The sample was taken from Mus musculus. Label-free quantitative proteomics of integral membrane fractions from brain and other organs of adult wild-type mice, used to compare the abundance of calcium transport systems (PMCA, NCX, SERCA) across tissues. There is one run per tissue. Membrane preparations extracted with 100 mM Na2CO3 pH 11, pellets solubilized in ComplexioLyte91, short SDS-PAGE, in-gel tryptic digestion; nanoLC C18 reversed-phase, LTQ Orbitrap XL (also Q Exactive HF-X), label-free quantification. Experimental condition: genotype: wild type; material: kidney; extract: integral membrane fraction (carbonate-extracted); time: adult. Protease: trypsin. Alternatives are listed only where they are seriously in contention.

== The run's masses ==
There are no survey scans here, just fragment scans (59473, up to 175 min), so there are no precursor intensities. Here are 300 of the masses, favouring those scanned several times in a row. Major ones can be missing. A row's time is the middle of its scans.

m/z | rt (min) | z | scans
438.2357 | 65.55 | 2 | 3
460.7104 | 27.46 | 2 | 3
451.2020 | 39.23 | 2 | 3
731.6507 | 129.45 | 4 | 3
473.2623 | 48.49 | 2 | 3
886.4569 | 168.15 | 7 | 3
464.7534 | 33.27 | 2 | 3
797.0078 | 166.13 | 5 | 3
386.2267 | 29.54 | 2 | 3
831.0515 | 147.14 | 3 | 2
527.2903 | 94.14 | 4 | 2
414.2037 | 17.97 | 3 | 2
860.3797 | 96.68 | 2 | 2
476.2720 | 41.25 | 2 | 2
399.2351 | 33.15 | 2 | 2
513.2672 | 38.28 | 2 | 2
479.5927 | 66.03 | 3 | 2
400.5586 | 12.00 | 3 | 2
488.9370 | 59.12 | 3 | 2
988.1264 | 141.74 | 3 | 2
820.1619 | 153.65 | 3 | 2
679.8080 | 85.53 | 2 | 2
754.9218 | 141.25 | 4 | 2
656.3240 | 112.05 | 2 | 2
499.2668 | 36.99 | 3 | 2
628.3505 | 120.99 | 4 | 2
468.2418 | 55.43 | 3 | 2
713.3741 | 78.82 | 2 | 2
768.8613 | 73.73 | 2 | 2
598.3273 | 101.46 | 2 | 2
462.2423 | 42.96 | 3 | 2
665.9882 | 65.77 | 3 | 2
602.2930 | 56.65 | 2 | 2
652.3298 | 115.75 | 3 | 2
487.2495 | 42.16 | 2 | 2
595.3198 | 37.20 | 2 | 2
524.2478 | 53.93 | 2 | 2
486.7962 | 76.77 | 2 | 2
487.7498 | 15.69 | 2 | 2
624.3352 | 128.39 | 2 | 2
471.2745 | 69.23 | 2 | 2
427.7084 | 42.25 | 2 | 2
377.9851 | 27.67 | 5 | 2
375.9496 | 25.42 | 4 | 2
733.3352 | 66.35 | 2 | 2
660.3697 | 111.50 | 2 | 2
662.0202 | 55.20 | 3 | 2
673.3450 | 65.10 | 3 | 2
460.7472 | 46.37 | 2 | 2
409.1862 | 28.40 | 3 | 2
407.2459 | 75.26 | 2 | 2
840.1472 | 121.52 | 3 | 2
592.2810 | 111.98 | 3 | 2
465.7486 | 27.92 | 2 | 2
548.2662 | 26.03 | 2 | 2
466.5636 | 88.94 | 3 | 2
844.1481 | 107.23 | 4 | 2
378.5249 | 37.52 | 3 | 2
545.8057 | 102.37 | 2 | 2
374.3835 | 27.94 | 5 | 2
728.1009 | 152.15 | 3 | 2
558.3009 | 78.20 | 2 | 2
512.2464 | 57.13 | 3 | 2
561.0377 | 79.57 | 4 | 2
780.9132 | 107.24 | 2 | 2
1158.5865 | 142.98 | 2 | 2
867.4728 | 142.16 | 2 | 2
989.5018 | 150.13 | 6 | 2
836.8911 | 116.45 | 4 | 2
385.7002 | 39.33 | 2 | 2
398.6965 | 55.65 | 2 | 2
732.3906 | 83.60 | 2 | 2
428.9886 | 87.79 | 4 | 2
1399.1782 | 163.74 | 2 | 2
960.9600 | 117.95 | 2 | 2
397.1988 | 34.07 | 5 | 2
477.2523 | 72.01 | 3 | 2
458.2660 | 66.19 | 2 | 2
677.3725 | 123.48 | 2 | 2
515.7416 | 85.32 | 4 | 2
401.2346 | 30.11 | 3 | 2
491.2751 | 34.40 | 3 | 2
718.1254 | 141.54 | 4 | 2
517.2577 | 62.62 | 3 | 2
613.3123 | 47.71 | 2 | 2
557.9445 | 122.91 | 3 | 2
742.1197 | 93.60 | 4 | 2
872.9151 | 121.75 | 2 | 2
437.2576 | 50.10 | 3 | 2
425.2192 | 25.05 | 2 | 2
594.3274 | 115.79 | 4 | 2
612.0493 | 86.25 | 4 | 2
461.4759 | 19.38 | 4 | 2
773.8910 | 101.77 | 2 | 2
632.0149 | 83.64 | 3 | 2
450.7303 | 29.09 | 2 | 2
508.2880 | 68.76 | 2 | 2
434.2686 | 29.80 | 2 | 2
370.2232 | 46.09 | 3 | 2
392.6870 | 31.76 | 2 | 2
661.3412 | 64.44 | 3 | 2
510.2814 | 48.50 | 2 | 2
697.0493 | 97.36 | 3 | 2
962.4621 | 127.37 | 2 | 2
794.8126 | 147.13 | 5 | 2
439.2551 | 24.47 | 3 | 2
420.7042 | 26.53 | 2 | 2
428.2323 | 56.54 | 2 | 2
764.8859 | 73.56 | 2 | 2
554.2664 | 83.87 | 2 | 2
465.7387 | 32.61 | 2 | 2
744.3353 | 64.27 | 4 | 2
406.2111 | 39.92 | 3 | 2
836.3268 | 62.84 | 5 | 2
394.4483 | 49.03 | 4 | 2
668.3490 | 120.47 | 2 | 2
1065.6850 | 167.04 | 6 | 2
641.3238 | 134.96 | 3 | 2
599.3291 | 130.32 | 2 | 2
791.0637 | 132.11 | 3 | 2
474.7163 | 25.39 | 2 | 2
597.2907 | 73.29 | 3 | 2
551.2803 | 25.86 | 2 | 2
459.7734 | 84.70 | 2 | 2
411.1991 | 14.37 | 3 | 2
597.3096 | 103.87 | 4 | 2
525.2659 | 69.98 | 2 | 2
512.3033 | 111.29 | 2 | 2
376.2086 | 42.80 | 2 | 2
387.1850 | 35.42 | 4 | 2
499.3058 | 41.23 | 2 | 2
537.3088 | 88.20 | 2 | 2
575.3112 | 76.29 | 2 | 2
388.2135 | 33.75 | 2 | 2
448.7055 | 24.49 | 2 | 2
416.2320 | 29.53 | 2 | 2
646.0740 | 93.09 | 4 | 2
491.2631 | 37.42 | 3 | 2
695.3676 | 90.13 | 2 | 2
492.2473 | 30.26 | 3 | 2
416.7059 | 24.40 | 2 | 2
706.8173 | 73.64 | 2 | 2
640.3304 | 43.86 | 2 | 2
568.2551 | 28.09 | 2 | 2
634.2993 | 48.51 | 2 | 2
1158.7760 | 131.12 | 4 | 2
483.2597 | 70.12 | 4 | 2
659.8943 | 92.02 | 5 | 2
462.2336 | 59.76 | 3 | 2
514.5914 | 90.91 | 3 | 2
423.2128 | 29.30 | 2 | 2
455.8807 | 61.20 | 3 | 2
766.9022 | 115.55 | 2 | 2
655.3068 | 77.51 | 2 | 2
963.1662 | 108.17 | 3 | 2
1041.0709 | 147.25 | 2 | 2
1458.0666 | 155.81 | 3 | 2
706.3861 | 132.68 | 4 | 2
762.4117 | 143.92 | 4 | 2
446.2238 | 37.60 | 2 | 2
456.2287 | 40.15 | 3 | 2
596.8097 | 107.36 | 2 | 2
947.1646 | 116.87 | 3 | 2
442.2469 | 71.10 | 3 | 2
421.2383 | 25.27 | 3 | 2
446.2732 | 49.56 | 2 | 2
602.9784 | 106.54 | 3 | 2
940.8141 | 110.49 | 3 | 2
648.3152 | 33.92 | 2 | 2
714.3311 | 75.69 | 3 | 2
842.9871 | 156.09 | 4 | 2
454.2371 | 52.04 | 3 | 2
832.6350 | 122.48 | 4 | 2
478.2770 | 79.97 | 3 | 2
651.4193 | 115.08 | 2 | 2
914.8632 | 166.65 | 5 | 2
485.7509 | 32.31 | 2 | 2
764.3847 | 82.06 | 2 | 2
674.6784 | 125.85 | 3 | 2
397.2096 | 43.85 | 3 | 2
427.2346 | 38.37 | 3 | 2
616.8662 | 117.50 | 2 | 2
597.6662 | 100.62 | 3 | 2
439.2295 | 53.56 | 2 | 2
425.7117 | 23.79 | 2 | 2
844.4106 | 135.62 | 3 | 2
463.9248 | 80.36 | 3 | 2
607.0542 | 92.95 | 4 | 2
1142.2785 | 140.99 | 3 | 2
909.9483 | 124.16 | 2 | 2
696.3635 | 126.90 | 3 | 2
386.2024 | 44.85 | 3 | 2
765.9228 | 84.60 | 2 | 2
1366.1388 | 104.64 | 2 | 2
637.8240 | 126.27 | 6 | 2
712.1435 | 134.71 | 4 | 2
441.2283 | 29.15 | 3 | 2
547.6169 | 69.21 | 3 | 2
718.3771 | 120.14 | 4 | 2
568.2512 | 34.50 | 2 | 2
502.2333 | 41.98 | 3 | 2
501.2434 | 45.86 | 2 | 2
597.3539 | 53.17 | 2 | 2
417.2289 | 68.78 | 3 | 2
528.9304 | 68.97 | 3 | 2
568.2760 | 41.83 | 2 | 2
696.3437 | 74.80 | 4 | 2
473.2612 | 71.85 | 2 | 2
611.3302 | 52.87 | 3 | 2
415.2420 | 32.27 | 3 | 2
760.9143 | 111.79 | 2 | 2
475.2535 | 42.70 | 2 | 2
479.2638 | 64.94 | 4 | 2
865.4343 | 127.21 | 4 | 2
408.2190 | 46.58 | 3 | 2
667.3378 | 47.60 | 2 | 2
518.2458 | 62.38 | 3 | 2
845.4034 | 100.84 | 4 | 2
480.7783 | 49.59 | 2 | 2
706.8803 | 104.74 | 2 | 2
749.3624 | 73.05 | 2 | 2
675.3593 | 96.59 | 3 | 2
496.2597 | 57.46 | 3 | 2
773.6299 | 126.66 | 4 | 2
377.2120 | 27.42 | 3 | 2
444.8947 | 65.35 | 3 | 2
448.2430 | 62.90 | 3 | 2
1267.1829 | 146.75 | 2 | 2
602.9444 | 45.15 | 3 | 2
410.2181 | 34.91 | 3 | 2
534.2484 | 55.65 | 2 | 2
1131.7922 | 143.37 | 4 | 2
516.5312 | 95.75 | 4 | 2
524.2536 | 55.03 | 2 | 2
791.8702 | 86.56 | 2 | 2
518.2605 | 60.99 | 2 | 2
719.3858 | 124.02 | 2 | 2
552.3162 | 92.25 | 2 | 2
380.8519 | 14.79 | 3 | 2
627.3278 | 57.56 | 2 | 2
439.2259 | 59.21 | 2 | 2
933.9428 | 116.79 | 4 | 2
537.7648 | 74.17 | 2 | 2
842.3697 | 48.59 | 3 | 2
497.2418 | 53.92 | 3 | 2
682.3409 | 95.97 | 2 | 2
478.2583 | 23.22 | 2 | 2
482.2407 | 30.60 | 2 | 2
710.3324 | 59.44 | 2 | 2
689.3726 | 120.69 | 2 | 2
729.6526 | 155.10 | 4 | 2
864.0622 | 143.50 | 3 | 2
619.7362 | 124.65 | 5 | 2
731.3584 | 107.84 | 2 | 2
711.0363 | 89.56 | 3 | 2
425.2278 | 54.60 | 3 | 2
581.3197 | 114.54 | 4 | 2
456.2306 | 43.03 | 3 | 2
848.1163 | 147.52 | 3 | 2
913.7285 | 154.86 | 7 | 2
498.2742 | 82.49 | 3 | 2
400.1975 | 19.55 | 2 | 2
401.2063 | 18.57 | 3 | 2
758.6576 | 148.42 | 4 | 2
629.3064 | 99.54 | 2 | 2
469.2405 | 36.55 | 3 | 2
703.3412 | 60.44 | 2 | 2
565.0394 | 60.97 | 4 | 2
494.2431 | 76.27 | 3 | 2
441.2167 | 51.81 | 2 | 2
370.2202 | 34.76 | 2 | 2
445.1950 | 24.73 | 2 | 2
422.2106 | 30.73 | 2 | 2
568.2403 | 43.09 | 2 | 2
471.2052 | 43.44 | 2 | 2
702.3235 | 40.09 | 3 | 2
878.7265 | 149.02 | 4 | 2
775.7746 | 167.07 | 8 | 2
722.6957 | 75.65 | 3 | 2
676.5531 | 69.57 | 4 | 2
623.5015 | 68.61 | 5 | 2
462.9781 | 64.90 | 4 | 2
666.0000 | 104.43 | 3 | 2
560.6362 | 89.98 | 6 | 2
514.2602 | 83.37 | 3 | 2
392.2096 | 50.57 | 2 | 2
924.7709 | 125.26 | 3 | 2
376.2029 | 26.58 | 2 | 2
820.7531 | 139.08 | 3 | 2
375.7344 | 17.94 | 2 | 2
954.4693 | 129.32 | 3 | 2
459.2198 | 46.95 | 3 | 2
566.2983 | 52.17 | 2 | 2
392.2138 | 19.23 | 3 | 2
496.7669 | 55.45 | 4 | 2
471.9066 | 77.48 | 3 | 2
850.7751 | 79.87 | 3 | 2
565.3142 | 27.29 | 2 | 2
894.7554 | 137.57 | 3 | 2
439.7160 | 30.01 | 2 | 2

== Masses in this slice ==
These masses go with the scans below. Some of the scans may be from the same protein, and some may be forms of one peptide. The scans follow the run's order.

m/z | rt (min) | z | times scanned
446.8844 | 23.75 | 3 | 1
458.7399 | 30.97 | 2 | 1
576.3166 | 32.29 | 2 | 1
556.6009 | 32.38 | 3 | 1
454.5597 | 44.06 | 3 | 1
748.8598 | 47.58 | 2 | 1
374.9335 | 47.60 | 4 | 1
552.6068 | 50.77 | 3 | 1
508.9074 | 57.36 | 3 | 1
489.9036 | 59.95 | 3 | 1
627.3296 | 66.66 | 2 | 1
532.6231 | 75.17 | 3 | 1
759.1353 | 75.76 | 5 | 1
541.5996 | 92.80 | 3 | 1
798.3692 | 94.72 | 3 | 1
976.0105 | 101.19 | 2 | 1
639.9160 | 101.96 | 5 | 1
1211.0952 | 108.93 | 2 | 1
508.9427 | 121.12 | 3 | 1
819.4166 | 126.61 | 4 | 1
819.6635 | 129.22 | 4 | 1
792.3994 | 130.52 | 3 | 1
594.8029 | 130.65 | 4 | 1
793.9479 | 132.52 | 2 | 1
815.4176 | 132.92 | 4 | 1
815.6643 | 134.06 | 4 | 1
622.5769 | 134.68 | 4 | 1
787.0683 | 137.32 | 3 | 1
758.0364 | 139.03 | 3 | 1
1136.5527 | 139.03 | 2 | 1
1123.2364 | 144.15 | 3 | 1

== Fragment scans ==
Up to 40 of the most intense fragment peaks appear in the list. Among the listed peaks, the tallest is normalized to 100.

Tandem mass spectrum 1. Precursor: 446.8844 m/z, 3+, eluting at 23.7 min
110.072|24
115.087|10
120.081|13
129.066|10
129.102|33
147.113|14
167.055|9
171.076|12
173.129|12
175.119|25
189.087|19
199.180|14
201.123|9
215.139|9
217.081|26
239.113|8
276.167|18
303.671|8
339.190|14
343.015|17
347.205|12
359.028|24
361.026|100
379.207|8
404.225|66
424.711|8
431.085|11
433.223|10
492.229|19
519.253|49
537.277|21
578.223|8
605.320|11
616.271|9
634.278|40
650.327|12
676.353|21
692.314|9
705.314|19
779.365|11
Best hit: LQHTGPADDGATR [confident, 99%]
Source protein: Plakophilin-4 (Pkp4, Q68FH0)
Peak labels:
ion	m/z
y4	404.225
y5	519.253
y6	634.278
y1	175.119
immonium H	110.072
b5	537.277
y7	705.314
y2	276.167
y3	347.205
y6-H2O	616.271
b3	379.207

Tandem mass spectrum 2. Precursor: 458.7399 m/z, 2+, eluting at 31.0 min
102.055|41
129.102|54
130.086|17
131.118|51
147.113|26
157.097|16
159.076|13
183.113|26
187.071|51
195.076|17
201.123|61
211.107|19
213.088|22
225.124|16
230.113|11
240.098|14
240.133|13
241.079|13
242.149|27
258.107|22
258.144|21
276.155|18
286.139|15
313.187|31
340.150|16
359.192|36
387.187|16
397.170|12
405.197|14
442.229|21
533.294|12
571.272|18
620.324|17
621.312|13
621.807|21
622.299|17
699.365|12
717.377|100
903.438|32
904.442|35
Best hit: QALEEAQK [likely, 70%]; alternatively anything else [unlikely, 30%]
Source protein: Vacuolar protein sorting-associated protein 53 homolog (Vps53, Q8CCB4), if the peptide is right
Peak labels:
ion	m/z
y6	717.377
y1-H2O	129.102
immonium E	102.055
y6 2+	359.192
b3	313.187
y1	147.113
y2-NH3	258.144
b4	442.229
b5	571.272
y1-NH3	130.086
y6-H2O	699.365

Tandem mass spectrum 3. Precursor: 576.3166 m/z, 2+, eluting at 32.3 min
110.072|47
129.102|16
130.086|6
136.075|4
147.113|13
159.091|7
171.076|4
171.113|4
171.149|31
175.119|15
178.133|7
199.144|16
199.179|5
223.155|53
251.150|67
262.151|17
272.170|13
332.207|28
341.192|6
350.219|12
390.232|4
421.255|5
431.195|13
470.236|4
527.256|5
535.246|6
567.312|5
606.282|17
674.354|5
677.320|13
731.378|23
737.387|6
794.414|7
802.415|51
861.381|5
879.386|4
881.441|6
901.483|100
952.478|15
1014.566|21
Best hit: HLVAGGGAGAVSR [confident, 99%]
Source protein: Mitochondrial adenyl nucleotide antiporter SLC25A25 (Slc25a25, A2ASZ8)
Peak labels:
ion	m/z
y11	901.483
b2	251.150
a2	223.155
y10	802.415
immonium H	110.072
b3-H2O	332.207
y9	731.378
y12	1014.566
y2	262.151
y1	175.119
b3	350.219
y8	674.354
b4	421.255
parent-H2O 2+	567.312
internal VA	171.113

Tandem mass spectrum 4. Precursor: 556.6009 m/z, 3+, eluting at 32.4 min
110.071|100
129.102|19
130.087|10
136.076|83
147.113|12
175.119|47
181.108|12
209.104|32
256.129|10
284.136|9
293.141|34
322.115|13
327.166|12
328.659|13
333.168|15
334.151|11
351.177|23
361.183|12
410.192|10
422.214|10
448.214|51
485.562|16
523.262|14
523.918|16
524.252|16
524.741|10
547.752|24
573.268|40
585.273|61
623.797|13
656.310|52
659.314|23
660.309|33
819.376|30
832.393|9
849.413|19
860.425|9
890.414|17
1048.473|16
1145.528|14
Best hit: VNHATPSAAYAHSADR [confident, 99%]
Source protein: Alkaline phosphatase, tissue-nonspecific isozyme (Alpl, P09242)
Peak labels:
ion	m/z
immonium H	110.071
immonium Y	136.076
y5	585.273
y6	656.310
y4	448.214
y1	175.119
y11 2+	573.268
y5 2+	293.141
internal HA	209.104
y7	819.376
b3	351.177
y13 2+	659.314
b9	849.413
y8	890.414
y10	1048.473
y14 3+	485.562
b3-H2O	333.168
y11	1145.528
b5	523.262
y12 2+	623.797
y6 2+	328.659
internal HA-CO	181.108
y3	361.183
internal PSAA	327.166
b3-NH3	334.151
internal PSA	256.129
y7 2+	410.192
b4	422.214
y10 2+	524.741
b9-NH3	832.393
y5-H2O 2+	284.136

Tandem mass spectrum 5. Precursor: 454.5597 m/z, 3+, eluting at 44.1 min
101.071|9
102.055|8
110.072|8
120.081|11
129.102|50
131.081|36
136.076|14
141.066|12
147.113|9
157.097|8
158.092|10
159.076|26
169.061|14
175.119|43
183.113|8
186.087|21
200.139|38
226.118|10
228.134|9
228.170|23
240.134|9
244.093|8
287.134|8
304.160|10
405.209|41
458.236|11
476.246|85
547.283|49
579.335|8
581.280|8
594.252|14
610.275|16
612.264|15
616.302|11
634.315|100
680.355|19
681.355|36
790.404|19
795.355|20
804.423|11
Best hit: ANEGTVGVSAATER [confident, 99%]
Source protein: Alkaline phosphatase, tissue-nonspecific isozyme (Alpl, P09242)
Peak labels:
ion	m/z
y6	634.315
y4	476.246
internal VG-CO	129.102
y5	547.283
y1	175.119
y3	405.209
internal GT-CO	131.081
internal GT	159.076
b2	186.087
y8	790.404
b7-NH3	612.264
b2-NH3	169.061
internal GT-H2O	141.066
y6-H2O	616.302
y4-H2O	458.236
a2	158.092
y2	304.160
immonium E	102.055
internal VG	157.097
a3	287.134
internal NE	244.093

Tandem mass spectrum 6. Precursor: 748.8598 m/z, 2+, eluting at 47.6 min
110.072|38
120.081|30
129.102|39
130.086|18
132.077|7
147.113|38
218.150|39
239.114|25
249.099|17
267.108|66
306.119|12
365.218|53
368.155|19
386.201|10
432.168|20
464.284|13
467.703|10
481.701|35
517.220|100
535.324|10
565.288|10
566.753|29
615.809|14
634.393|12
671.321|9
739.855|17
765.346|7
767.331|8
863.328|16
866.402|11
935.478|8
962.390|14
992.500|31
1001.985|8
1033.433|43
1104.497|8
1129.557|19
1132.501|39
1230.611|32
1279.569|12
Best hit: HETHGGEDVAVFAK [confident, 99%]
Source protein: Alkaline phosphatase, tissue-nonspecific isozyme (Alpl, P09242)
Peak labels:
ion	m/z
b10 2+	517.220
b2	267.108
y3	365.218
b10	1033.433
y2	218.150
y1-H2O	129.102
b11	1132.501
immonium H	110.072
y1	147.113
b9 2+	481.701
y12	1230.611
y10	992.500
immonium F	120.081
b11 2+	566.753
a2	239.114
b8 2+	432.168
b3	368.155
y11	1129.557
y1-NH3	130.086
b2-H2O	249.099
parent-H2O 2+	739.855
b8	863.328
b9	962.390
y12 2+	615.809
y4	464.284
b12	1279.569
y6	634.393
y5	535.324
y11 2+	565.288
y13-H2O 2+	671.321
y9	935.478

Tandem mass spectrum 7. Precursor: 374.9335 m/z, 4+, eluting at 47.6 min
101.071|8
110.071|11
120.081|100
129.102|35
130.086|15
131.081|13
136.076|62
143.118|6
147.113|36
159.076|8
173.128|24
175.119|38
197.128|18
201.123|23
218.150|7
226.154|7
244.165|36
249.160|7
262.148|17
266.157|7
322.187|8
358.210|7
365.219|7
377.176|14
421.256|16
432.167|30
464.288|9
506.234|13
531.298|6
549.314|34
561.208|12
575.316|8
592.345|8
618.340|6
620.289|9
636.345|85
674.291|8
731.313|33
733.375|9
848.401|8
The same neutral mass as scan 6, at another charge and at about the same time. The peaks in common include scan 6's b8 2+, y1, y2, y3 and y4.
Best hit: HETHGGEDVAVFAK [probable, 90%]
Source protein: Alkaline phosphatase, tissue-nonspecific isozyme (Alpl, P09242)
Peak labels:
ion	m/z
immonium F	120.081
y1	147.113
y1-H2O	129.102
b8 2+	432.167
y2-NH3	201.123
y1-NH3	130.086
immonium H	110.071
y4	464.288
y3	365.219
y2	218.150

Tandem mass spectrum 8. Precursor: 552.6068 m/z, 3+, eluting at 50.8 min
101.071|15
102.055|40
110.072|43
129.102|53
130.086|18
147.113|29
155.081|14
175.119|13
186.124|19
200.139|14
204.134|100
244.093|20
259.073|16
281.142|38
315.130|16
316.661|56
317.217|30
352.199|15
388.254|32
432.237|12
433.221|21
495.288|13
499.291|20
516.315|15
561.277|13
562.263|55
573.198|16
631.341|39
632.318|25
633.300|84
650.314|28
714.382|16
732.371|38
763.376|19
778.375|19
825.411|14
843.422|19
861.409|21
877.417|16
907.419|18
Best hit: QALHEAVEM(ox)DQAIGK [confident, 99%]
Source protein: Alkaline phosphatase, tissue-nonspecific isozyme (Alpl, P09242)
Peak labels:
ion	m/z
y2	204.134
b6-NH3	633.300
b6-H2O 2+	316.661
b5-NH3	562.263
y1-H2O	129.102
immonium H	110.072
immonium E	102.055
y6	631.341
b5-H2O 2+	281.142
b7-NH3	732.371
y4	388.254
y3	317.217
y1	147.113
b6-H2O	632.318
b8-NH3	861.409
b4-NH3	433.221
internal DQ	244.093
y5-NH3	499.291
y8-CH4SO	843.422
y7	778.375
y2-H2O	186.124
y8	907.419
y1-NH3	130.086
y7-CH4SO	714.382
internal DQA	315.130
a1	101.071
y5	516.315
b5-H2O	561.277
b4-H2O	432.237

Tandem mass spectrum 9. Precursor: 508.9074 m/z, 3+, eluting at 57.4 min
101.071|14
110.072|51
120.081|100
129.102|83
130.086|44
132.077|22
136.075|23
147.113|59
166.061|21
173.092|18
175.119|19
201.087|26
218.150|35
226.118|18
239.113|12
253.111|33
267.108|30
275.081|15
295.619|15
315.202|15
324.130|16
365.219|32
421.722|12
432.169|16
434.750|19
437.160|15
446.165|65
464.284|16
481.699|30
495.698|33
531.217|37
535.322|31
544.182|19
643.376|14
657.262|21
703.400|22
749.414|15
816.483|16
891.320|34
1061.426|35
Against scan 6, this peptide measures about 28.00 Da heavier. Shared peaks include scan 6's y1, y2, y3, y4 and y5. Shifted by that mass, divided by the ion's charge: that scan's b8 to 891.320, b8 2+ to 446.165, b9 2+ to 495.698, b10 to 1061.426, b10 2+ to 531.217.
Best hit: (fo)-HETHGGEDVAVFAK [possible, 50%]; alternatively HET(fo)HGGEDVAVFAK [unlikely, 5%]; alternatively anything else [possible, 45%]
Positional isomers that this scan does not fully resolve.
Source protein: Alkaline phosphatase, tissue-nonspecific isozyme (Alpl, P09242), if the peptide is right
Peak labels, assuming the first:
ion	m/z
immonium F	120.081
y1-H2O	129.102
b8 2+	446.165
y1	147.113
immonium H	110.072
y1-NH3	130.086
b10 2+	531.217
y2	218.150
b10	1061.426
b8	891.320
b9 2+	495.698
y3	365.219
y5	535.322
b4 2+	267.108
b1	166.061
y4	464.284
b6 2+	324.130
y7	749.414
b8-H2O 2+	437.160
b5 2+	295.619
internal TH	239.113

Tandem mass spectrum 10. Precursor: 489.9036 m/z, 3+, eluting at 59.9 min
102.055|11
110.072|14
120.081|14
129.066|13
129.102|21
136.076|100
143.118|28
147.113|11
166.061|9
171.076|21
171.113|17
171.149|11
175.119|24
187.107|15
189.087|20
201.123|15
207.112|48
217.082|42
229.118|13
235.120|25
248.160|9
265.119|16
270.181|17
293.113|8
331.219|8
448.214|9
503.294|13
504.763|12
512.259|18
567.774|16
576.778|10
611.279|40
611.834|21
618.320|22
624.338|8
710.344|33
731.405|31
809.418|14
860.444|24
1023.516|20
Best hit: TDVEYELDEKAR [confident, 99%]
Source protein: Alkaline phosphatase, tissue-nonspecific isozyme (Alpl, P09242)
Peak labels:
ion	m/z
immonium Y	136.076
b2	217.082
y6	731.405
y7	860.444
y1	175.119
y5	618.320
y8	1023.516
a2	189.087
y8 2+	512.259
y9-H2O 2+	567.774
internal EY-CO	265.119
internal VE-CO	201.123
internal VE	229.118
y4	503.294
immonium E	102.055
y9 2+	576.778
internal EY	293.113
Looks chimeric with: GIVVYTGDR, charge 2, m/z 490.26; its peaks: b2 171.113, b3 270.181, y4 448.214, y5 611.279, y6 710.344, y7 809.418

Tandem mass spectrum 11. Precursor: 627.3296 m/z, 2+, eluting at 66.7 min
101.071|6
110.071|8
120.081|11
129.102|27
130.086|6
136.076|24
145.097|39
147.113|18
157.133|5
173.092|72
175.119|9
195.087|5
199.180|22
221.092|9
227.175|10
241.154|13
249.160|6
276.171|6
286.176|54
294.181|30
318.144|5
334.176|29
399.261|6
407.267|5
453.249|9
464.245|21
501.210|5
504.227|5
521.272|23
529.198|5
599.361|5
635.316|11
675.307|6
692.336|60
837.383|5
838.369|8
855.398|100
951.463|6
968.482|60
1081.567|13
Best hit: TAILYGNGPGYK [confident, 99%]
Source protein: Alkaline phosphatase, tissue-nonspecific isozyme (Alpl, P09242)
Peak labels:
ion	m/z
y8	855.398
b2	173.092
y9	968.482
y7	692.336
b3	286.176
a2	145.097
internal LYG	334.176
y1-H2O	129.102
immonium Y	136.076
y5	521.272
internal IL-CO	199.180
y4	464.245
y1	147.113
y10	1081.567
y6	635.316
internal IL	227.175
internal YG	221.092
y8-NH3	838.369
y7-NH3	675.307
y9-NH3	951.463
y1-NH3	130.086
b4	399.261
internal PGY	318.144

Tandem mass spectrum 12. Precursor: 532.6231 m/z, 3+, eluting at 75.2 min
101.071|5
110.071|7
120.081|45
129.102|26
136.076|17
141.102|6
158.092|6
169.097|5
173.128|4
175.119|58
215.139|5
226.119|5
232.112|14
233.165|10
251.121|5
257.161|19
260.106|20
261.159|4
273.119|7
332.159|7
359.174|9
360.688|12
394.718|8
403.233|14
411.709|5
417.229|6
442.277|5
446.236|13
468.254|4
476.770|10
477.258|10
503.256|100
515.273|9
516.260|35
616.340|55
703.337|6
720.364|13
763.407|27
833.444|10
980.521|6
Best hit: TLDAYRLYLQSPR [probable, 90%]
Source protein: Plakophilin-4 (Pkp4, Q68FH0)
Peak labels:
ion	m/z
y1	175.119
y6	763.407
immonium Y	136.076
b6	720.364
b6 2+	360.688
b7	833.444
b7 2+	417.229
y1-NH3	158.092
b6-NH3	703.337
b2	215.139
immonium Q	101.071

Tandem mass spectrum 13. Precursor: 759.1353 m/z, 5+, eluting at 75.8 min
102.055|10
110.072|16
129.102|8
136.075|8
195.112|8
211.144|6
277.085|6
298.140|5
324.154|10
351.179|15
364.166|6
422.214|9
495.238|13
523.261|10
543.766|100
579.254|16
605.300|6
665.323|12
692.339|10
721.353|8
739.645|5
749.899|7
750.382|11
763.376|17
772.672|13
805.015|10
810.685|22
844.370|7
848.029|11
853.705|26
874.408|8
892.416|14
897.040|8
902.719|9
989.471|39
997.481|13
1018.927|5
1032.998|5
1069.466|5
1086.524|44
Relative to scan 4, the neutral mass is about 2123.86 Da heavier. Recurring here: that scan's b3, b4 and b5.
Best hit: VNHATPSAAYAHSADRDWYSDNEM(ox)PPEALSQGC(cam)K [probable, 90%]
Source protein: Alkaline phosphatase, tissue-nonspecific isozyme (Alpl, P09242)
Peak labels:
ion	m/z
y10 2+	543.766
y10	1086.524
y9	989.471
b23 3+	853.705
b22 3+	810.685
y7	763.376
y5	579.254
immonium H	110.072
b3	351.179
y8	892.416
y9 2+	495.238
b21 3+	772.672
b5	523.261
y6	692.339
immonium E	102.055
internal PPE	324.154
b4	422.214
b24 3+	902.719
immonium Y	136.075
y1-H2O	129.102
y8-H2O	874.408
internal PP	195.112
y3	364.166
internal EM(ox)	277.085
internal PEA	298.140

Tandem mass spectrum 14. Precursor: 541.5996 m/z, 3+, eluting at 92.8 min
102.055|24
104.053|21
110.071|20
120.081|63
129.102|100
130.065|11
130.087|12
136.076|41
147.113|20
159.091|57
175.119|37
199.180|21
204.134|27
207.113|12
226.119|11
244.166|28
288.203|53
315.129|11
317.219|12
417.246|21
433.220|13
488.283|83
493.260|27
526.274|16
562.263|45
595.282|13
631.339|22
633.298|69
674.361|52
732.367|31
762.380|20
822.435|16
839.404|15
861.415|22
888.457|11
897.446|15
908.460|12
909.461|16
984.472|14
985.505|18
Compared with scan 8, this peptide measures about 33.02 Da lighter. The peaks in common include that scan's y1, y2, y3 and y6.
Best hit: (pyro)-QALHEAVEMDQAIGK [confident, 99%]
Source protein: Alkaline phosphatase, tissue-nonspecific isozyme (Alpl, P09242)
Peak labels:
ion	m/z
y1-H2O	129.102
b6	633.298
b5	562.263
b7	732.367
y2	204.134
immonium E	102.055
b8	861.415
y6	631.339
immonium M	104.053
y1	147.113
y7	762.380
immonium H	110.071
b4	433.220
y1-NH3	130.087
y3	317.219
internal DQA	315.129
Looks chimeric with: LKDKEVSFWAELR, charge 3, m/z 540.96; its peaks: y1 175.119, y2 288.203, y3 417.246, y4 488.283, y5 674.361, y7 908.460

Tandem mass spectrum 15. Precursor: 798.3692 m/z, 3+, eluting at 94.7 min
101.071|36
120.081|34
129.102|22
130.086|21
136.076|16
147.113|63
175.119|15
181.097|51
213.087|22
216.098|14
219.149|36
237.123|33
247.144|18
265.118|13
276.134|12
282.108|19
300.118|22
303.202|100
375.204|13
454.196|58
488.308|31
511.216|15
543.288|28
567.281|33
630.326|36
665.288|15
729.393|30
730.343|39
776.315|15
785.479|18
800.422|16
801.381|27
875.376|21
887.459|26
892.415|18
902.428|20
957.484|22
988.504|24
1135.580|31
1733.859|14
Best hit: TYNTNAQVPDSAGTATAYLC(triox)GVK [possible, 40%]; alternatively anything else [possible, 60%]
Source protein: Alkaline phosphatase, tissue-nonspecific isozyme (Alpl, P09242), if the peptide is right
Peak labels:
ion	m/z
y3	303.202
y1	147.113
y4	454.196
y6	730.343
immonium Q	101.071
a2	237.123
y5	567.281
y7	801.381
internal PDS	300.118
internal PD	213.087
y1-H2O	129.102
y1-NH3	130.086
y8	902.428
internal PDS-H2O	282.108
b8	892.415
immonium Y	136.076
b6	665.288
b7-NH3	776.315
internal NT	216.098
b2	265.118

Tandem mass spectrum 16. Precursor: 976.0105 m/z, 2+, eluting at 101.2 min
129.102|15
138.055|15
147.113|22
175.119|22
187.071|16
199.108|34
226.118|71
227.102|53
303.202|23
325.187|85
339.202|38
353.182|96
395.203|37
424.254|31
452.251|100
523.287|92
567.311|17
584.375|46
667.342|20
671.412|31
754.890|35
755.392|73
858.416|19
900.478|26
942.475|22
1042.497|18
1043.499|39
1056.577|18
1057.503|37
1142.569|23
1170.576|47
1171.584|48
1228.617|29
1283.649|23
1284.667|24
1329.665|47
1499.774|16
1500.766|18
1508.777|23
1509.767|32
Best hit: no peptide assigned

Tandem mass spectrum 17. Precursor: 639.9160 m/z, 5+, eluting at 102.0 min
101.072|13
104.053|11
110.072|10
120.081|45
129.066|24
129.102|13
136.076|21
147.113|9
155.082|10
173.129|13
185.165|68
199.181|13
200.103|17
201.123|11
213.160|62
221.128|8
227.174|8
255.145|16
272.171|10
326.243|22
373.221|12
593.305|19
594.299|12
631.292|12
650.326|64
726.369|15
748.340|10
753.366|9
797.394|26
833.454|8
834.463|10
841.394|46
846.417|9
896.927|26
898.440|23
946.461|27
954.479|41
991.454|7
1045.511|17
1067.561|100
Best hit: AGAMTSQKDTLTVVTADHSHVFTFGGYTPR [probable, 90%]
Source protein: Alkaline phosphatase, tissue-nonspecific isozyme (Alpl, P09242)
Peak labels:
ion	m/z
y6	650.326
immonium F	120.081
y17 2+	946.461
y7	797.394
y16 2+	896.927
b2	129.066
y8	898.440
immonium Y	136.076
y5	593.305
y9	1045.511
b3	200.103
y2-NH3	255.145
a2	101.072
internal TV-CO	173.129
y3	373.221
b12-H2O 2+	594.299
immonium M	104.053
internal TV	201.123
immonium H	110.072
y2	272.171
y13 2+	753.366
b10	991.454
Looks chimeric with: IVLLDSSLEYK, charge 2, m/z 640.36; its peaks: y1 147.113, b2 213.160, b3 326.243, y6 726.369, y7 841.394, y8 954.479, y9 1067.561

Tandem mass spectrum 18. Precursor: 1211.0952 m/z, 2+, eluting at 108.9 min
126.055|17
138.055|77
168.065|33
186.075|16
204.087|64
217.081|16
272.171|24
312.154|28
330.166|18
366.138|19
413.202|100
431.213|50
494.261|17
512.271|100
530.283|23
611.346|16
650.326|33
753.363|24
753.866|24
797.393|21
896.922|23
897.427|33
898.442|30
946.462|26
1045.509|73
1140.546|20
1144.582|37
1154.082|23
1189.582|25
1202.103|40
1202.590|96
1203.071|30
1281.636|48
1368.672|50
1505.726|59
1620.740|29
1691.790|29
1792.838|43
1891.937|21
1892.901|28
Against scan 17, this peptide measures about 774.37 Da lighter. Shared peaks include that scan's y2, y6, y7, y8, y9, y13 2+, y16 2+ and y17 2+. Moved by the same mass: scan 17's b10 to 217.081 (b2 here).
Best hit: DTLTVVTADHSHVFTFGGYTPR [confident, 99%]
Source protein: Alkaline phosphatase, tissue-nonspecific isozyme (Alpl, P09242)
Peak labels:
ion	m/z
b5-H2O	512.271
b4-H2O	413.202
parent-NH3 2+	1202.590
y9	1045.509
y13	1505.726
b4	431.213
y12	1368.672
y11	1281.636
y16	1792.838
y10	1144.582
y6	650.326
y16 2+ isotope	897.427
y8	898.442
y14	1620.740
y15	1691.790
b3-H2O	312.154
y17 2+	946.462
y13 2+ isotope	753.866
y13 2+	753.363
y2	272.171
b5	530.283
y16 2+	896.922
y7	797.393
b11	1140.546
b3	330.166
b2	217.081

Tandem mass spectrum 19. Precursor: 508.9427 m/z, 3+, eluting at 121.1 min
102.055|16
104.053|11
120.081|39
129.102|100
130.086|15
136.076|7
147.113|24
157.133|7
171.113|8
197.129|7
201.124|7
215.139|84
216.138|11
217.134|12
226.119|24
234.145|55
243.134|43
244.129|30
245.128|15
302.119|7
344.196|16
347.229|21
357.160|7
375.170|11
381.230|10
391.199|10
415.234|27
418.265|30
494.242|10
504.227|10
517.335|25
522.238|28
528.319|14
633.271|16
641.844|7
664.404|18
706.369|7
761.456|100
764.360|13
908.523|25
Best hit: LEMDKFPFVALSK [confident, 99%]
Source protein: Alkaline phosphatase, tissue-nonspecific isozyme (Alpl, P09242)
Peak labels:
ion	m/z
y1-H2O	129.102
y7	761.456
a2	215.139
y2	234.145
b2	243.134
immonium F	120.081
internal DK	244.129
y4	418.265
internal MDKF	522.238
internal PFVA	415.234
y5	517.335
y8	908.523
y1	147.113
y3	347.229
y6	664.404
immonium E	102.055
internal PFV	344.196
internal FP	245.128
y1-NH3	130.086
internal PFVAL	528.319
b6	764.360
internal FP-CO	217.134
internal MDK	375.170
immonium M	104.053
y7 2+	381.230
internal DKF	391.199
internal VA	171.113
y11 2+	641.844
y12 2+	706.369
y4-NH3 2+	201.124

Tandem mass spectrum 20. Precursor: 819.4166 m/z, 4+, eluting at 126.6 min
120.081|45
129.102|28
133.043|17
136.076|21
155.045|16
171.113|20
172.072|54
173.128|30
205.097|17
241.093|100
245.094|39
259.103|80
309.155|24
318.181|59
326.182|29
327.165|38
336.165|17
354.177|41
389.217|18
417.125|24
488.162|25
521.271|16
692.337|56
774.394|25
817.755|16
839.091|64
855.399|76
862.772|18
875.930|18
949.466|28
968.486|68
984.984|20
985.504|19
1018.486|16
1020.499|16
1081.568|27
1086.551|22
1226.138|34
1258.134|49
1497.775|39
Against scan 11, this peptide measures about 2020.99 Da heavier. Shared peaks include that scan's y5, y7, y8, y9 and y10.
Best hit: GNSIFGLAPM(ox)VSDTDKKPFTAILYGNGPGYK [probable, 90%]
Source protein: Alkaline phosphatase, tissue-nonspecific isozyme (Alpl, P09242)
Peak labels:
ion	m/z
b3-H2O	241.093
b3	259.103
y8	855.399
y9	968.486
y23 3+	839.091
internal IFG	318.181
y7	692.337
b2	172.072
y23 2+	1258.134
immonium F	120.081
b4-H2O	354.177
y14	1497.775
internal PM(ox)	245.094
y23-CH4SO 2+	1226.138
y1-H2O	129.102
y10	1081.568
y20 2+	1086.551
immonium Y	136.076
internal GL	171.113
internal FGLA	389.217
y24 3+	862.772
internal FG	205.097
y5	521.271
b2-NH3	155.045

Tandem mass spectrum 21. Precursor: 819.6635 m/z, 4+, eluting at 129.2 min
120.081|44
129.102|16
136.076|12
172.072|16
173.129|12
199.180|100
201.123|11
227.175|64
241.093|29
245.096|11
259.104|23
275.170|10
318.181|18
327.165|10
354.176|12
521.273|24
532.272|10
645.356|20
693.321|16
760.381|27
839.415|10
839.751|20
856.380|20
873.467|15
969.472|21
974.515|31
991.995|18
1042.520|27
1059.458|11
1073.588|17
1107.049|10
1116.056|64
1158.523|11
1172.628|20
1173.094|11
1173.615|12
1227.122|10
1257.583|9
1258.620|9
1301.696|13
Best hit: GNSIFGLAPM(ox)VSDTDKKPFTAILYGN(deam)GPGYK [unlikely, 35%]; alternatively GNSIFGLAPMVSDTDKKP(ox)FTAILYGN(deam)GPGYK [unlikely, 10%]; alternatively GNSIFGLAP(ox)MVSDTDKKPFTAILYGN(deam)GPGYK [unlikely, 10%]; alternatively anything else [possible, 45%]
Positional isomers that this scan does not fully resolve.
Source protein: Alkaline phosphatase, tissue-nonspecific isozyme (Alpl, P09242), if the peptide is right
Peak labels, assuming the first:
ion	m/z
immonium F	120.081
b3-H2O	241.093
y5	521.273
b3	259.104
y9	969.472
y8	856.380
y23 3+ isotope	839.751
internal IFG	318.181
y1-H2O	129.102
y7	693.321
b2	172.072
immonium Y	136.076
b4-H2O	354.176
y23 3+	839.415
y23 2+	1258.620

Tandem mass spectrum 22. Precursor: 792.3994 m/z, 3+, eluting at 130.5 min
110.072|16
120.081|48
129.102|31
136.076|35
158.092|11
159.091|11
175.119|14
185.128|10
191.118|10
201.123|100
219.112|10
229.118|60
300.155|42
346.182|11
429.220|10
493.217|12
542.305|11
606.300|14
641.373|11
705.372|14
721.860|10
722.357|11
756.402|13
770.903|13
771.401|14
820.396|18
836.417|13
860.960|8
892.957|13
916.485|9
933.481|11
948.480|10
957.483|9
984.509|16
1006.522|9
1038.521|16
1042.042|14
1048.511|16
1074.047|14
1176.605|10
Best hit: DIAYQLMHNIKDIDVIM(ox)GGGR [confident, 99%]
Source protein: Alkaline phosphatase, tissue-nonspecific isozyme (Alpl, P09242)
Peak labels:
ion	m/z
a2	201.123
b2	229.118
b3	300.155
immonium Y	136.076
y8	820.396
immonium H	110.072
y10-CH4SO	984.509
y10	1048.511
y18 2+	1038.521
y19-CH4SO 2+	1042.042
y6	606.300
y1	175.119
y14 2+ isotope	771.401
y19 2+	1074.047
y7	705.372
y14 2+	770.903
y16 2+	892.957
y8-CH4SO	756.402
y15 2+	836.417
y5	493.217
y6-CH4SO	542.305
b12 2+ isotope	722.357
y1-NH3	158.092
y9	933.481
y7-CH4SO	641.373
y4	346.182
y17-NH3 2+	948.480
y11	1176.605
y5-CH4SO	429.220
b12 2+	721.860
internal IA	185.128
y18-CH4SO 2+	1006.522
y16-CH4SO 2+	860.960

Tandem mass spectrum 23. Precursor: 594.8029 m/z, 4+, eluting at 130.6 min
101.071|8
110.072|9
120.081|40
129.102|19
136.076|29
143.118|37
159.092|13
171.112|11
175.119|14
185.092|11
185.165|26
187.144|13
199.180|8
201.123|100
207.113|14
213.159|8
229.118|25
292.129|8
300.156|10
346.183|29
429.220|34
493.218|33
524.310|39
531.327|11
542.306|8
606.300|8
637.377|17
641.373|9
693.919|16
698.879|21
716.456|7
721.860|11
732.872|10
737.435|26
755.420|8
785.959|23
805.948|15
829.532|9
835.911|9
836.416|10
Best hit: DIAYQLMHNIKDIDVIM(ox)GGGR picked at isotope +1 [probable, 90%]
Source protein: Alkaline phosphatase, tissue-nonspecific isozyme (Alpl, P09242)
Peak labels:
ion	m/z
a2	201.123
y5-CH4SO	429.220
y5	493.218
immonium Y	136.076
y4	346.183
b2	229.118
y1	175.119
b12 2+	721.860
y15 2+	836.416
b3	300.156
immonium H	110.072
y7-CH4SO	641.373
b14 2+	835.911
y6-CH4SO	542.306
y6	606.300
immonium Q	101.071

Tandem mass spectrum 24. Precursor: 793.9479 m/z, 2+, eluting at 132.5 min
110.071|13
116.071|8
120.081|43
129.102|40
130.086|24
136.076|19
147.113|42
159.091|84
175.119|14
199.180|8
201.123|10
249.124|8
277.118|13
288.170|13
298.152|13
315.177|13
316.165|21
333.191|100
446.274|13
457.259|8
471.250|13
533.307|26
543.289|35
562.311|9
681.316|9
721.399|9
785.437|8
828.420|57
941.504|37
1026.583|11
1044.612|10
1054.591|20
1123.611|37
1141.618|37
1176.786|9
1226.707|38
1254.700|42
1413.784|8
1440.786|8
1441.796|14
Best hit: GTRLDGLDLISIWK [confident, 99%]
Source protein: Alkaline phosphatase, tissue-nonspecific isozyme (Alpl, P09242)
Peak labels:
ion	m/z
y2	333.191
immonium W	159.091
b8	828.420
b12	1254.700
y1	147.113
y1-H2O	129.102
a12	1226.707
b9	941.504
b11-H2O	1123.611
b11	1141.618
b5	543.289
y4	533.307
y1-NH3	130.086
y2-NH3	316.165
b10	1054.591
b13 isotope	1441.796
b9 2+	471.250
b3	315.177
b3-NH3	298.152
y3	446.274
y9	1044.612
internal IS	201.123
b11-H2O 2+	562.311
b13	1440.786
parent-NH3 2+	785.437

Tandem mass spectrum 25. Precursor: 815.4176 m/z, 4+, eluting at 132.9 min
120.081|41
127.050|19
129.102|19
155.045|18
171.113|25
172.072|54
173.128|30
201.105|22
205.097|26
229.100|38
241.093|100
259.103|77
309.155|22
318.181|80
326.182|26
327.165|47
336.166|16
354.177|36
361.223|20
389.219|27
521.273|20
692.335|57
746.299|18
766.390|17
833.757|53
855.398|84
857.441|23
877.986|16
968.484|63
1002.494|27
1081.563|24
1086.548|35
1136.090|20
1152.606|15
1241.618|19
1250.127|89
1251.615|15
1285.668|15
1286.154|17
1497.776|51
Against scan 20, the neutral mass is about 16.00 Da lighter. The peaks in common include that scan's b3, y5, y7, y8, y9, y10, y14 and y20 2+. Moved by the same mass, divided by the ion's charge: scan 20's y23 2+ to 1250.127, y23 3+ to 833.757.
Best hit: GNSIFGLAPMVSDTDKKPFTAILYGNGPGYK [probable, 90%]
Source protein: Alkaline phosphatase, tissue-nonspecific isozyme (Alpl, P09242)
Peak labels:
ion	m/z
b3-H2O	241.093
y23 2+	1250.127
y8	855.398
internal IFG	318.181
b3	259.103
y9	968.484
y7	692.335
b2	172.072
y23 3+	833.757
y14	1497.776
immonium F	120.081
internal PM	229.100
b4-H2O	354.177
y20 2+	1086.548
internal FGLA	389.219
internal FG	205.097
internal GL	171.113
y10	1081.563
b9	857.441
internal PM-CO	201.105
y21 2+	1136.090
y5	521.273
y1-H2O	129.102
y23-NH3 2+	1241.618
b2-NH3	155.045
y24 2+	1285.668
y11	1152.606

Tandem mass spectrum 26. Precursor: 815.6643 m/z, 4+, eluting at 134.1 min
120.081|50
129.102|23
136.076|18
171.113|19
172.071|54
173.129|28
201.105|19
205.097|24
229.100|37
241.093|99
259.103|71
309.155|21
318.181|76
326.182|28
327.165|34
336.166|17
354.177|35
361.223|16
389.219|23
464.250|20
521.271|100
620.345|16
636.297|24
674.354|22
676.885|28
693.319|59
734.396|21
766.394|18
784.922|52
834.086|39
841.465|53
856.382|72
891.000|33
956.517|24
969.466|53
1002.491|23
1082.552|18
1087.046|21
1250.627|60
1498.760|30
Compared with scan 25, this peptide measures about 0.99 Da heavier. Recurring here: scan 25's b2, b3 and y5. Shifted by that mass: that scan's y7 to 693.319, y8 to 856.382, y9 to 969.466, y10 to 1082.552, y14 to 1498.760.
Best hit: GNSIFGLAPMVSDTDKKPFTAILYGN(deam)GPGYK [probable, 90%]
Source protein: Alkaline phosphatase, tissue-nonspecific isozyme (Alpl, P09242)
Peak labels:
ion	m/z
y5	521.271
b3-H2O	241.093
internal IFG	318.181
y8	856.382
b3	259.103
y23 2+	1250.627
y7	693.319
b2	172.071
y9	969.466
immonium F	120.081
y23 3+	834.086
internal PM	229.100
b4-H2O	354.177
y14	1498.760
internal FG	205.097
y6	636.297
internal FGLA	389.219
y1-H2O	129.102
y20 2+	1087.046
y4	464.250
internal PM-CO	201.105
internal GL	171.113
immonium Y	136.076
y10	1082.552

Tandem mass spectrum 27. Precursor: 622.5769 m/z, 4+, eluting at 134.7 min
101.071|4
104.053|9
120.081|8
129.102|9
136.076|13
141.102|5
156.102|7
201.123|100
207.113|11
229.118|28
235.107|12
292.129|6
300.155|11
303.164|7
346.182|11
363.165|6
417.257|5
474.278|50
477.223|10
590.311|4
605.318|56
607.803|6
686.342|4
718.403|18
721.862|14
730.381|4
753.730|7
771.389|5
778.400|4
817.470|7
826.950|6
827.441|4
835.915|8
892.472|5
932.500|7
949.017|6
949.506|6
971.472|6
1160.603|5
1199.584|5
Relative to scan 22, the neutral mass is about 112.10 Da heavier. Shared peaks include scan 22's b2, b3 and b12 2+. Moved by the same mass: that scan's y5 to 605.318 (y6 here), y6 to 718.403 (y7 here), y7 to 817.470 (y8 here), y8 to 932.500 (y9 here), y10 to 1160.603 (y11 here).
Best hit: DIAYQLMHNIKDIDVIMGGGRK [confident, 99%]
Source protein: Alkaline phosphatase, tissue-nonspecific isozyme (Alpl, P09242)
Peak labels:
ion	m/z
a2	201.123
y6	605.318
y5	474.278
b2	229.118
y7	718.403
b12 2+	721.862
immonium Y	136.076
internal AY	235.107
b3	300.155
internal AY-CO	207.113
y1-H2O	129.102
immonium M	104.053
b14 2+	835.915
y20 3+	753.730
y9	932.500
y6 2+	303.164
y8	817.470
y17 2+	949.017
internal AYQ	363.165
y15 2+	826.950
internal YQ	292.129
y4	417.257
y16 2+	892.472
b10	1199.584
y11	1160.603
immonium Q	101.071
b13 2+	778.400

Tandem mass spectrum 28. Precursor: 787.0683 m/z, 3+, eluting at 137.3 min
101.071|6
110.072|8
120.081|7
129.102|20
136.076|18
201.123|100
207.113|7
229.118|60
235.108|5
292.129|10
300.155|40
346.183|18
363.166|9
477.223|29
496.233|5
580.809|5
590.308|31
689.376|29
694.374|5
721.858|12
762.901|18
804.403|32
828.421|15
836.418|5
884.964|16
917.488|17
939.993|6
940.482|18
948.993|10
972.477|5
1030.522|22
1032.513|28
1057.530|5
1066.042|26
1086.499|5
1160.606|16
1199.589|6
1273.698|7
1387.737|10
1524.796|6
Compared with scan 22, this peptide measures about 15.99 Da lighter. Recurring here: scan 22's b2, b3, b12 2+ and y4. Shifted by that mass: scan 22's y5 to 477.223, y6 to 590.308, y7 to 689.376, y8 to 804.403, y9 to 917.488.
Best hit: DIAYQLMHNIKDIDVIMGGGR [confident, 99%]
Source protein: Alkaline phosphatase, tissue-nonspecific isozyme (Alpl, P09242)
Peak labels:
ion	m/z
a2	201.123
b2	229.118
b3	300.155
y8	804.403
y6	590.308
y7	689.376
y5	477.223
y10	1032.513
y19 2+	1066.042
y18 2+	1030.522
y17-NH3 2+	940.482
y14 2+	762.901
y4	346.183
immonium Y	136.076
y9	917.488
y16 2+	884.964
y11	1160.606
y15 2+	828.421
b12 2+	721.858
y17 2+	948.993
y13	1387.737
internal YQ	292.129
internal AYQ	363.166
immonium H	110.072
y12	1273.698
internal AY-CO	207.113
y17-H2O 2+	939.993
b10	1199.589
immonium Q	101.071
y14	1524.796
internal AY	235.108
b9	1086.499
y11 2+	580.809
y19-NH3 2+	1057.530
internal LMHN	496.233
y13 2+	694.374

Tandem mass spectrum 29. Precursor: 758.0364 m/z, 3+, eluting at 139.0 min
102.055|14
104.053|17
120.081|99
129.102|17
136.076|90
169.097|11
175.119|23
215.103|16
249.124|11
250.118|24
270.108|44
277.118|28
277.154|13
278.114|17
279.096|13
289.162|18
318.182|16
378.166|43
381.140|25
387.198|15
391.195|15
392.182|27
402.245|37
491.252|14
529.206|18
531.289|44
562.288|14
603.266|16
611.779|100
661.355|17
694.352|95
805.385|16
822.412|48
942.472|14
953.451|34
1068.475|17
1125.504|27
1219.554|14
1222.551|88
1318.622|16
Best hit: VDYLLGLFEPGDMQYELNR [confident, 99%]
Source protein: Alkaline phosphatase, tissue-nonspecific isozyme (Alpl, P09242)
Peak labels:
ion	m/z
y10 2+	611.779
immonium F	120.081
y5	694.352
immonium Y	136.076
y10	1222.551
y6	822.412
y4	531.289
internal PGD	270.108
b3	378.166
y3	402.245
y7	953.451
internal FE	277.118
y9	1125.504
internal DYL	392.182
y1	175.119
y2	289.162
internal PGDMQ	529.206
b6	661.355
y8	1068.475
immonium M	104.053
y6-NH3	805.385
y10-NH3 2+	603.266
internal GLF	318.182
b2	215.103
immonium E	102.055
b4	491.252
internal YL	277.154
internal DY	279.096
internal FE-CO	249.124

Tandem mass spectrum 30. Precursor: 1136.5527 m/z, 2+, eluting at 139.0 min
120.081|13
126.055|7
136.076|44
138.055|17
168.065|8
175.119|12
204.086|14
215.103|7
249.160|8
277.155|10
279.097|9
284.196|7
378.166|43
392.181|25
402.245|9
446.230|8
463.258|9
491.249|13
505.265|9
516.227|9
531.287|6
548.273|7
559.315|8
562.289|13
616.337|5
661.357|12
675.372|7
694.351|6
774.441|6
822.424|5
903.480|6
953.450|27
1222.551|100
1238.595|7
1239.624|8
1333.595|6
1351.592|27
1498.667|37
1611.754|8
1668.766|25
The same neutral mass as scan 29, at another charge and at about the same time. Shared peaks include that scan's b4, b6, y1, y3, y4, y5, y7 and y10.
Best hit: VDYLLGLFEPGDMQYELNR [confident, 99%]
Source protein: Alkaline phosphatase, tissue-nonspecific isozyme (Alpl, P09242)
Peak labels:
ion	m/z
y10	1222.551
immonium Y	136.076
b3	378.166
y12	1498.667
y7	953.450
y11	1351.592
y14	1668.766
internal DYL	392.181
b4	491.249
immonium F	120.081
y1	175.119
b6	661.357
internal YL	277.155
a4	463.258
internal DYLL	505.265
y3	402.245
internal DY	279.097
internal YL-CO	249.160
y13	1611.754
internal LLG	284.196
b2	215.103
y4	531.287
y5	694.351
b7	774.441

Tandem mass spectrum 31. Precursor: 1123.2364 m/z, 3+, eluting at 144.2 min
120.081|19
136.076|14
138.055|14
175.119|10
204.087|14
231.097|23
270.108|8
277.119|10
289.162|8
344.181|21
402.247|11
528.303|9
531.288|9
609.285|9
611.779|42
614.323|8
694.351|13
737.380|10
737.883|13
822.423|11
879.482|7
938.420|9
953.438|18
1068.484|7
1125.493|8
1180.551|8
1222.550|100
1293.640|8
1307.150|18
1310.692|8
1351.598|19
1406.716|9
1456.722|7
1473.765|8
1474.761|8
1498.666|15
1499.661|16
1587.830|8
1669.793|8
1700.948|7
Relative to scan 30, the neutral mass is about 1095.60 Da heavier. The peaks in common include scan 30's y1, y3, y4, y5, y7, y10, y11 and y12. Shifted by that mass: that scan's b2 to 1310.692 (b12 here), b3 to 1473.765 (b13 here).
Best hit: TELLALDPSRVDYLLGLFEPGDMQYELNR [confident, 99%]
Source protein: Alkaline phosphatase, tissue-nonspecific isozyme (Alpl, P09242)
Peak labels:
ion	m/z
y10	1222.550
y10 2+	611.779
b2	231.097
b3	344.181
y11	1351.598
immonium F	120.081
y7	953.438
y12 isotope	1499.661
y12	1498.666
immonium Y	136.076
b13 2+ isotope	737.883
y5	694.351
y3	402.247
y6	822.423
b13 2+	737.380
y1	175.119
internal FE	277.119
y4	531.288
b5	528.303
b12	1310.692
y9	1125.493
y2	289.162
internal PGD	270.108
b13 isotope	1474.761
b13	1473.765
b13-NH3	1456.722
y8	1068.484

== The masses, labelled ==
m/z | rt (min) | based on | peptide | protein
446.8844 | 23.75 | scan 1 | LQHTGPADDGATR | Pkp4
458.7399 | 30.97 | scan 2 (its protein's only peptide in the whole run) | QALEEAQK (uncertain) | Vps53, if the peptide is right (rests on one peptide)
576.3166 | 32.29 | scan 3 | HLVAGGGAGAVSR | Slc25a25
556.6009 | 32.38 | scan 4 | VNHATPSAAYAHSADR | Alpl
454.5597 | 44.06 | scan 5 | ANEGTVGVSAATER | Alpl
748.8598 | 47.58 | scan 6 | HETHGGEDVAVFAK | Alpl
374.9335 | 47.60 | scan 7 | HETHGGEDVAVFAK | Alpl
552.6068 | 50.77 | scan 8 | QALHEAVEM(ox)DQAIGK | Alpl
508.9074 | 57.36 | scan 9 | (fo)-HETHGGEDVAVFAK (uncertain) | Alpl, if the peptide is right
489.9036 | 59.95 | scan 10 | TDVEYELDEKAR | Alpl
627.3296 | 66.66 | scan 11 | TAILYGNGPGYK | Alpl
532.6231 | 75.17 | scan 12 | TLDAYRLYLQSPR | Pkp4
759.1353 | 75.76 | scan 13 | VNHATPSAAYAHSADRDWYSDNEM(ox)PPEALSQGC(cam)K | Alpl
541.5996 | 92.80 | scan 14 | (pyro)-QALHEAVEMDQAIGK | Alpl
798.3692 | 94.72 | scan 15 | TYNTNAQVPDSAGTATAYLC(triox)GVK (only a guess) | Alpl, if the peptide is right
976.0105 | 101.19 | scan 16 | unknown | -
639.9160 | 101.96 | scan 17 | AGAMTSQKDTLTVVTADHSHVFTFGGYTPR | Alpl
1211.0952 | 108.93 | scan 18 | DTLTVVTADHSHVFTFGGYTPR | Alpl
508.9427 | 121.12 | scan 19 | LEMDKFPFVALSK | Alpl
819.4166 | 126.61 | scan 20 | GNSIFGLAPM(ox)VSDTDKKPFTAILYGNGPGYK | Alpl
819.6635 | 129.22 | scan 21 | GNSIFGLAPM(ox)VSDTDKKPFTAILYGN(deam)GPGYK (only a guess) | Alpl, if the peptide is right
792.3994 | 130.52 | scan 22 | DIAYQLMHNIKDIDVIM(ox)GGGR | Alpl
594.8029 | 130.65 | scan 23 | DIAYQLMHNIKDIDVIM(ox)GGGR picked at isotope +1 | Alpl
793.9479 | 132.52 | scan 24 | GTRLDGLDLISIWK | Alpl
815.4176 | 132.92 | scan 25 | GNSIFGLAPMVSDTDKKPFTAILYGNGPGYK | Alpl
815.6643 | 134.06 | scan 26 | GNSIFGLAPMVSDTDKKPFTAILYGN(deam)GPGYK | Alpl
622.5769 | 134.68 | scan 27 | DIAYQLMHNIKDIDVIMGGGRK | Alpl
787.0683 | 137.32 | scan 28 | DIAYQLMHNIKDIDVIMGGGR | Alpl
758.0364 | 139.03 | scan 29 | VDYLLGLFEPGDMQYELNR | Alpl
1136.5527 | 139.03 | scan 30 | VDYLLGLFEPGDMQYELNR | Alpl
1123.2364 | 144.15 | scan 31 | TELLALDPSRVDYLLGLFEPGDMQYELNR | Alpl

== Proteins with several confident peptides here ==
- Scans 1 and 12: 2 peptides of Plakophilin-4 (Pkp4, Q68FH0). These scans cover residues 496-508 and 1123-1135 of its 1190 residues.
- Scans 4, 5, 6, 7, 8, 10, 11, 13, 14, 17, 18, 19, 20, 22, 23, 24, 25, 26, 27, 28, 29, 30 and 31: 16 peptides of Alkaline phosphatase, tissue-nonspecific isozyme (Alpl, P09242). These scans cover residues 87-99, 123-136, 169-224, 232-257, 273-301, 347-422 and 451-464 of its 524 residues. Scans 9, 15 and 21 may belong here too.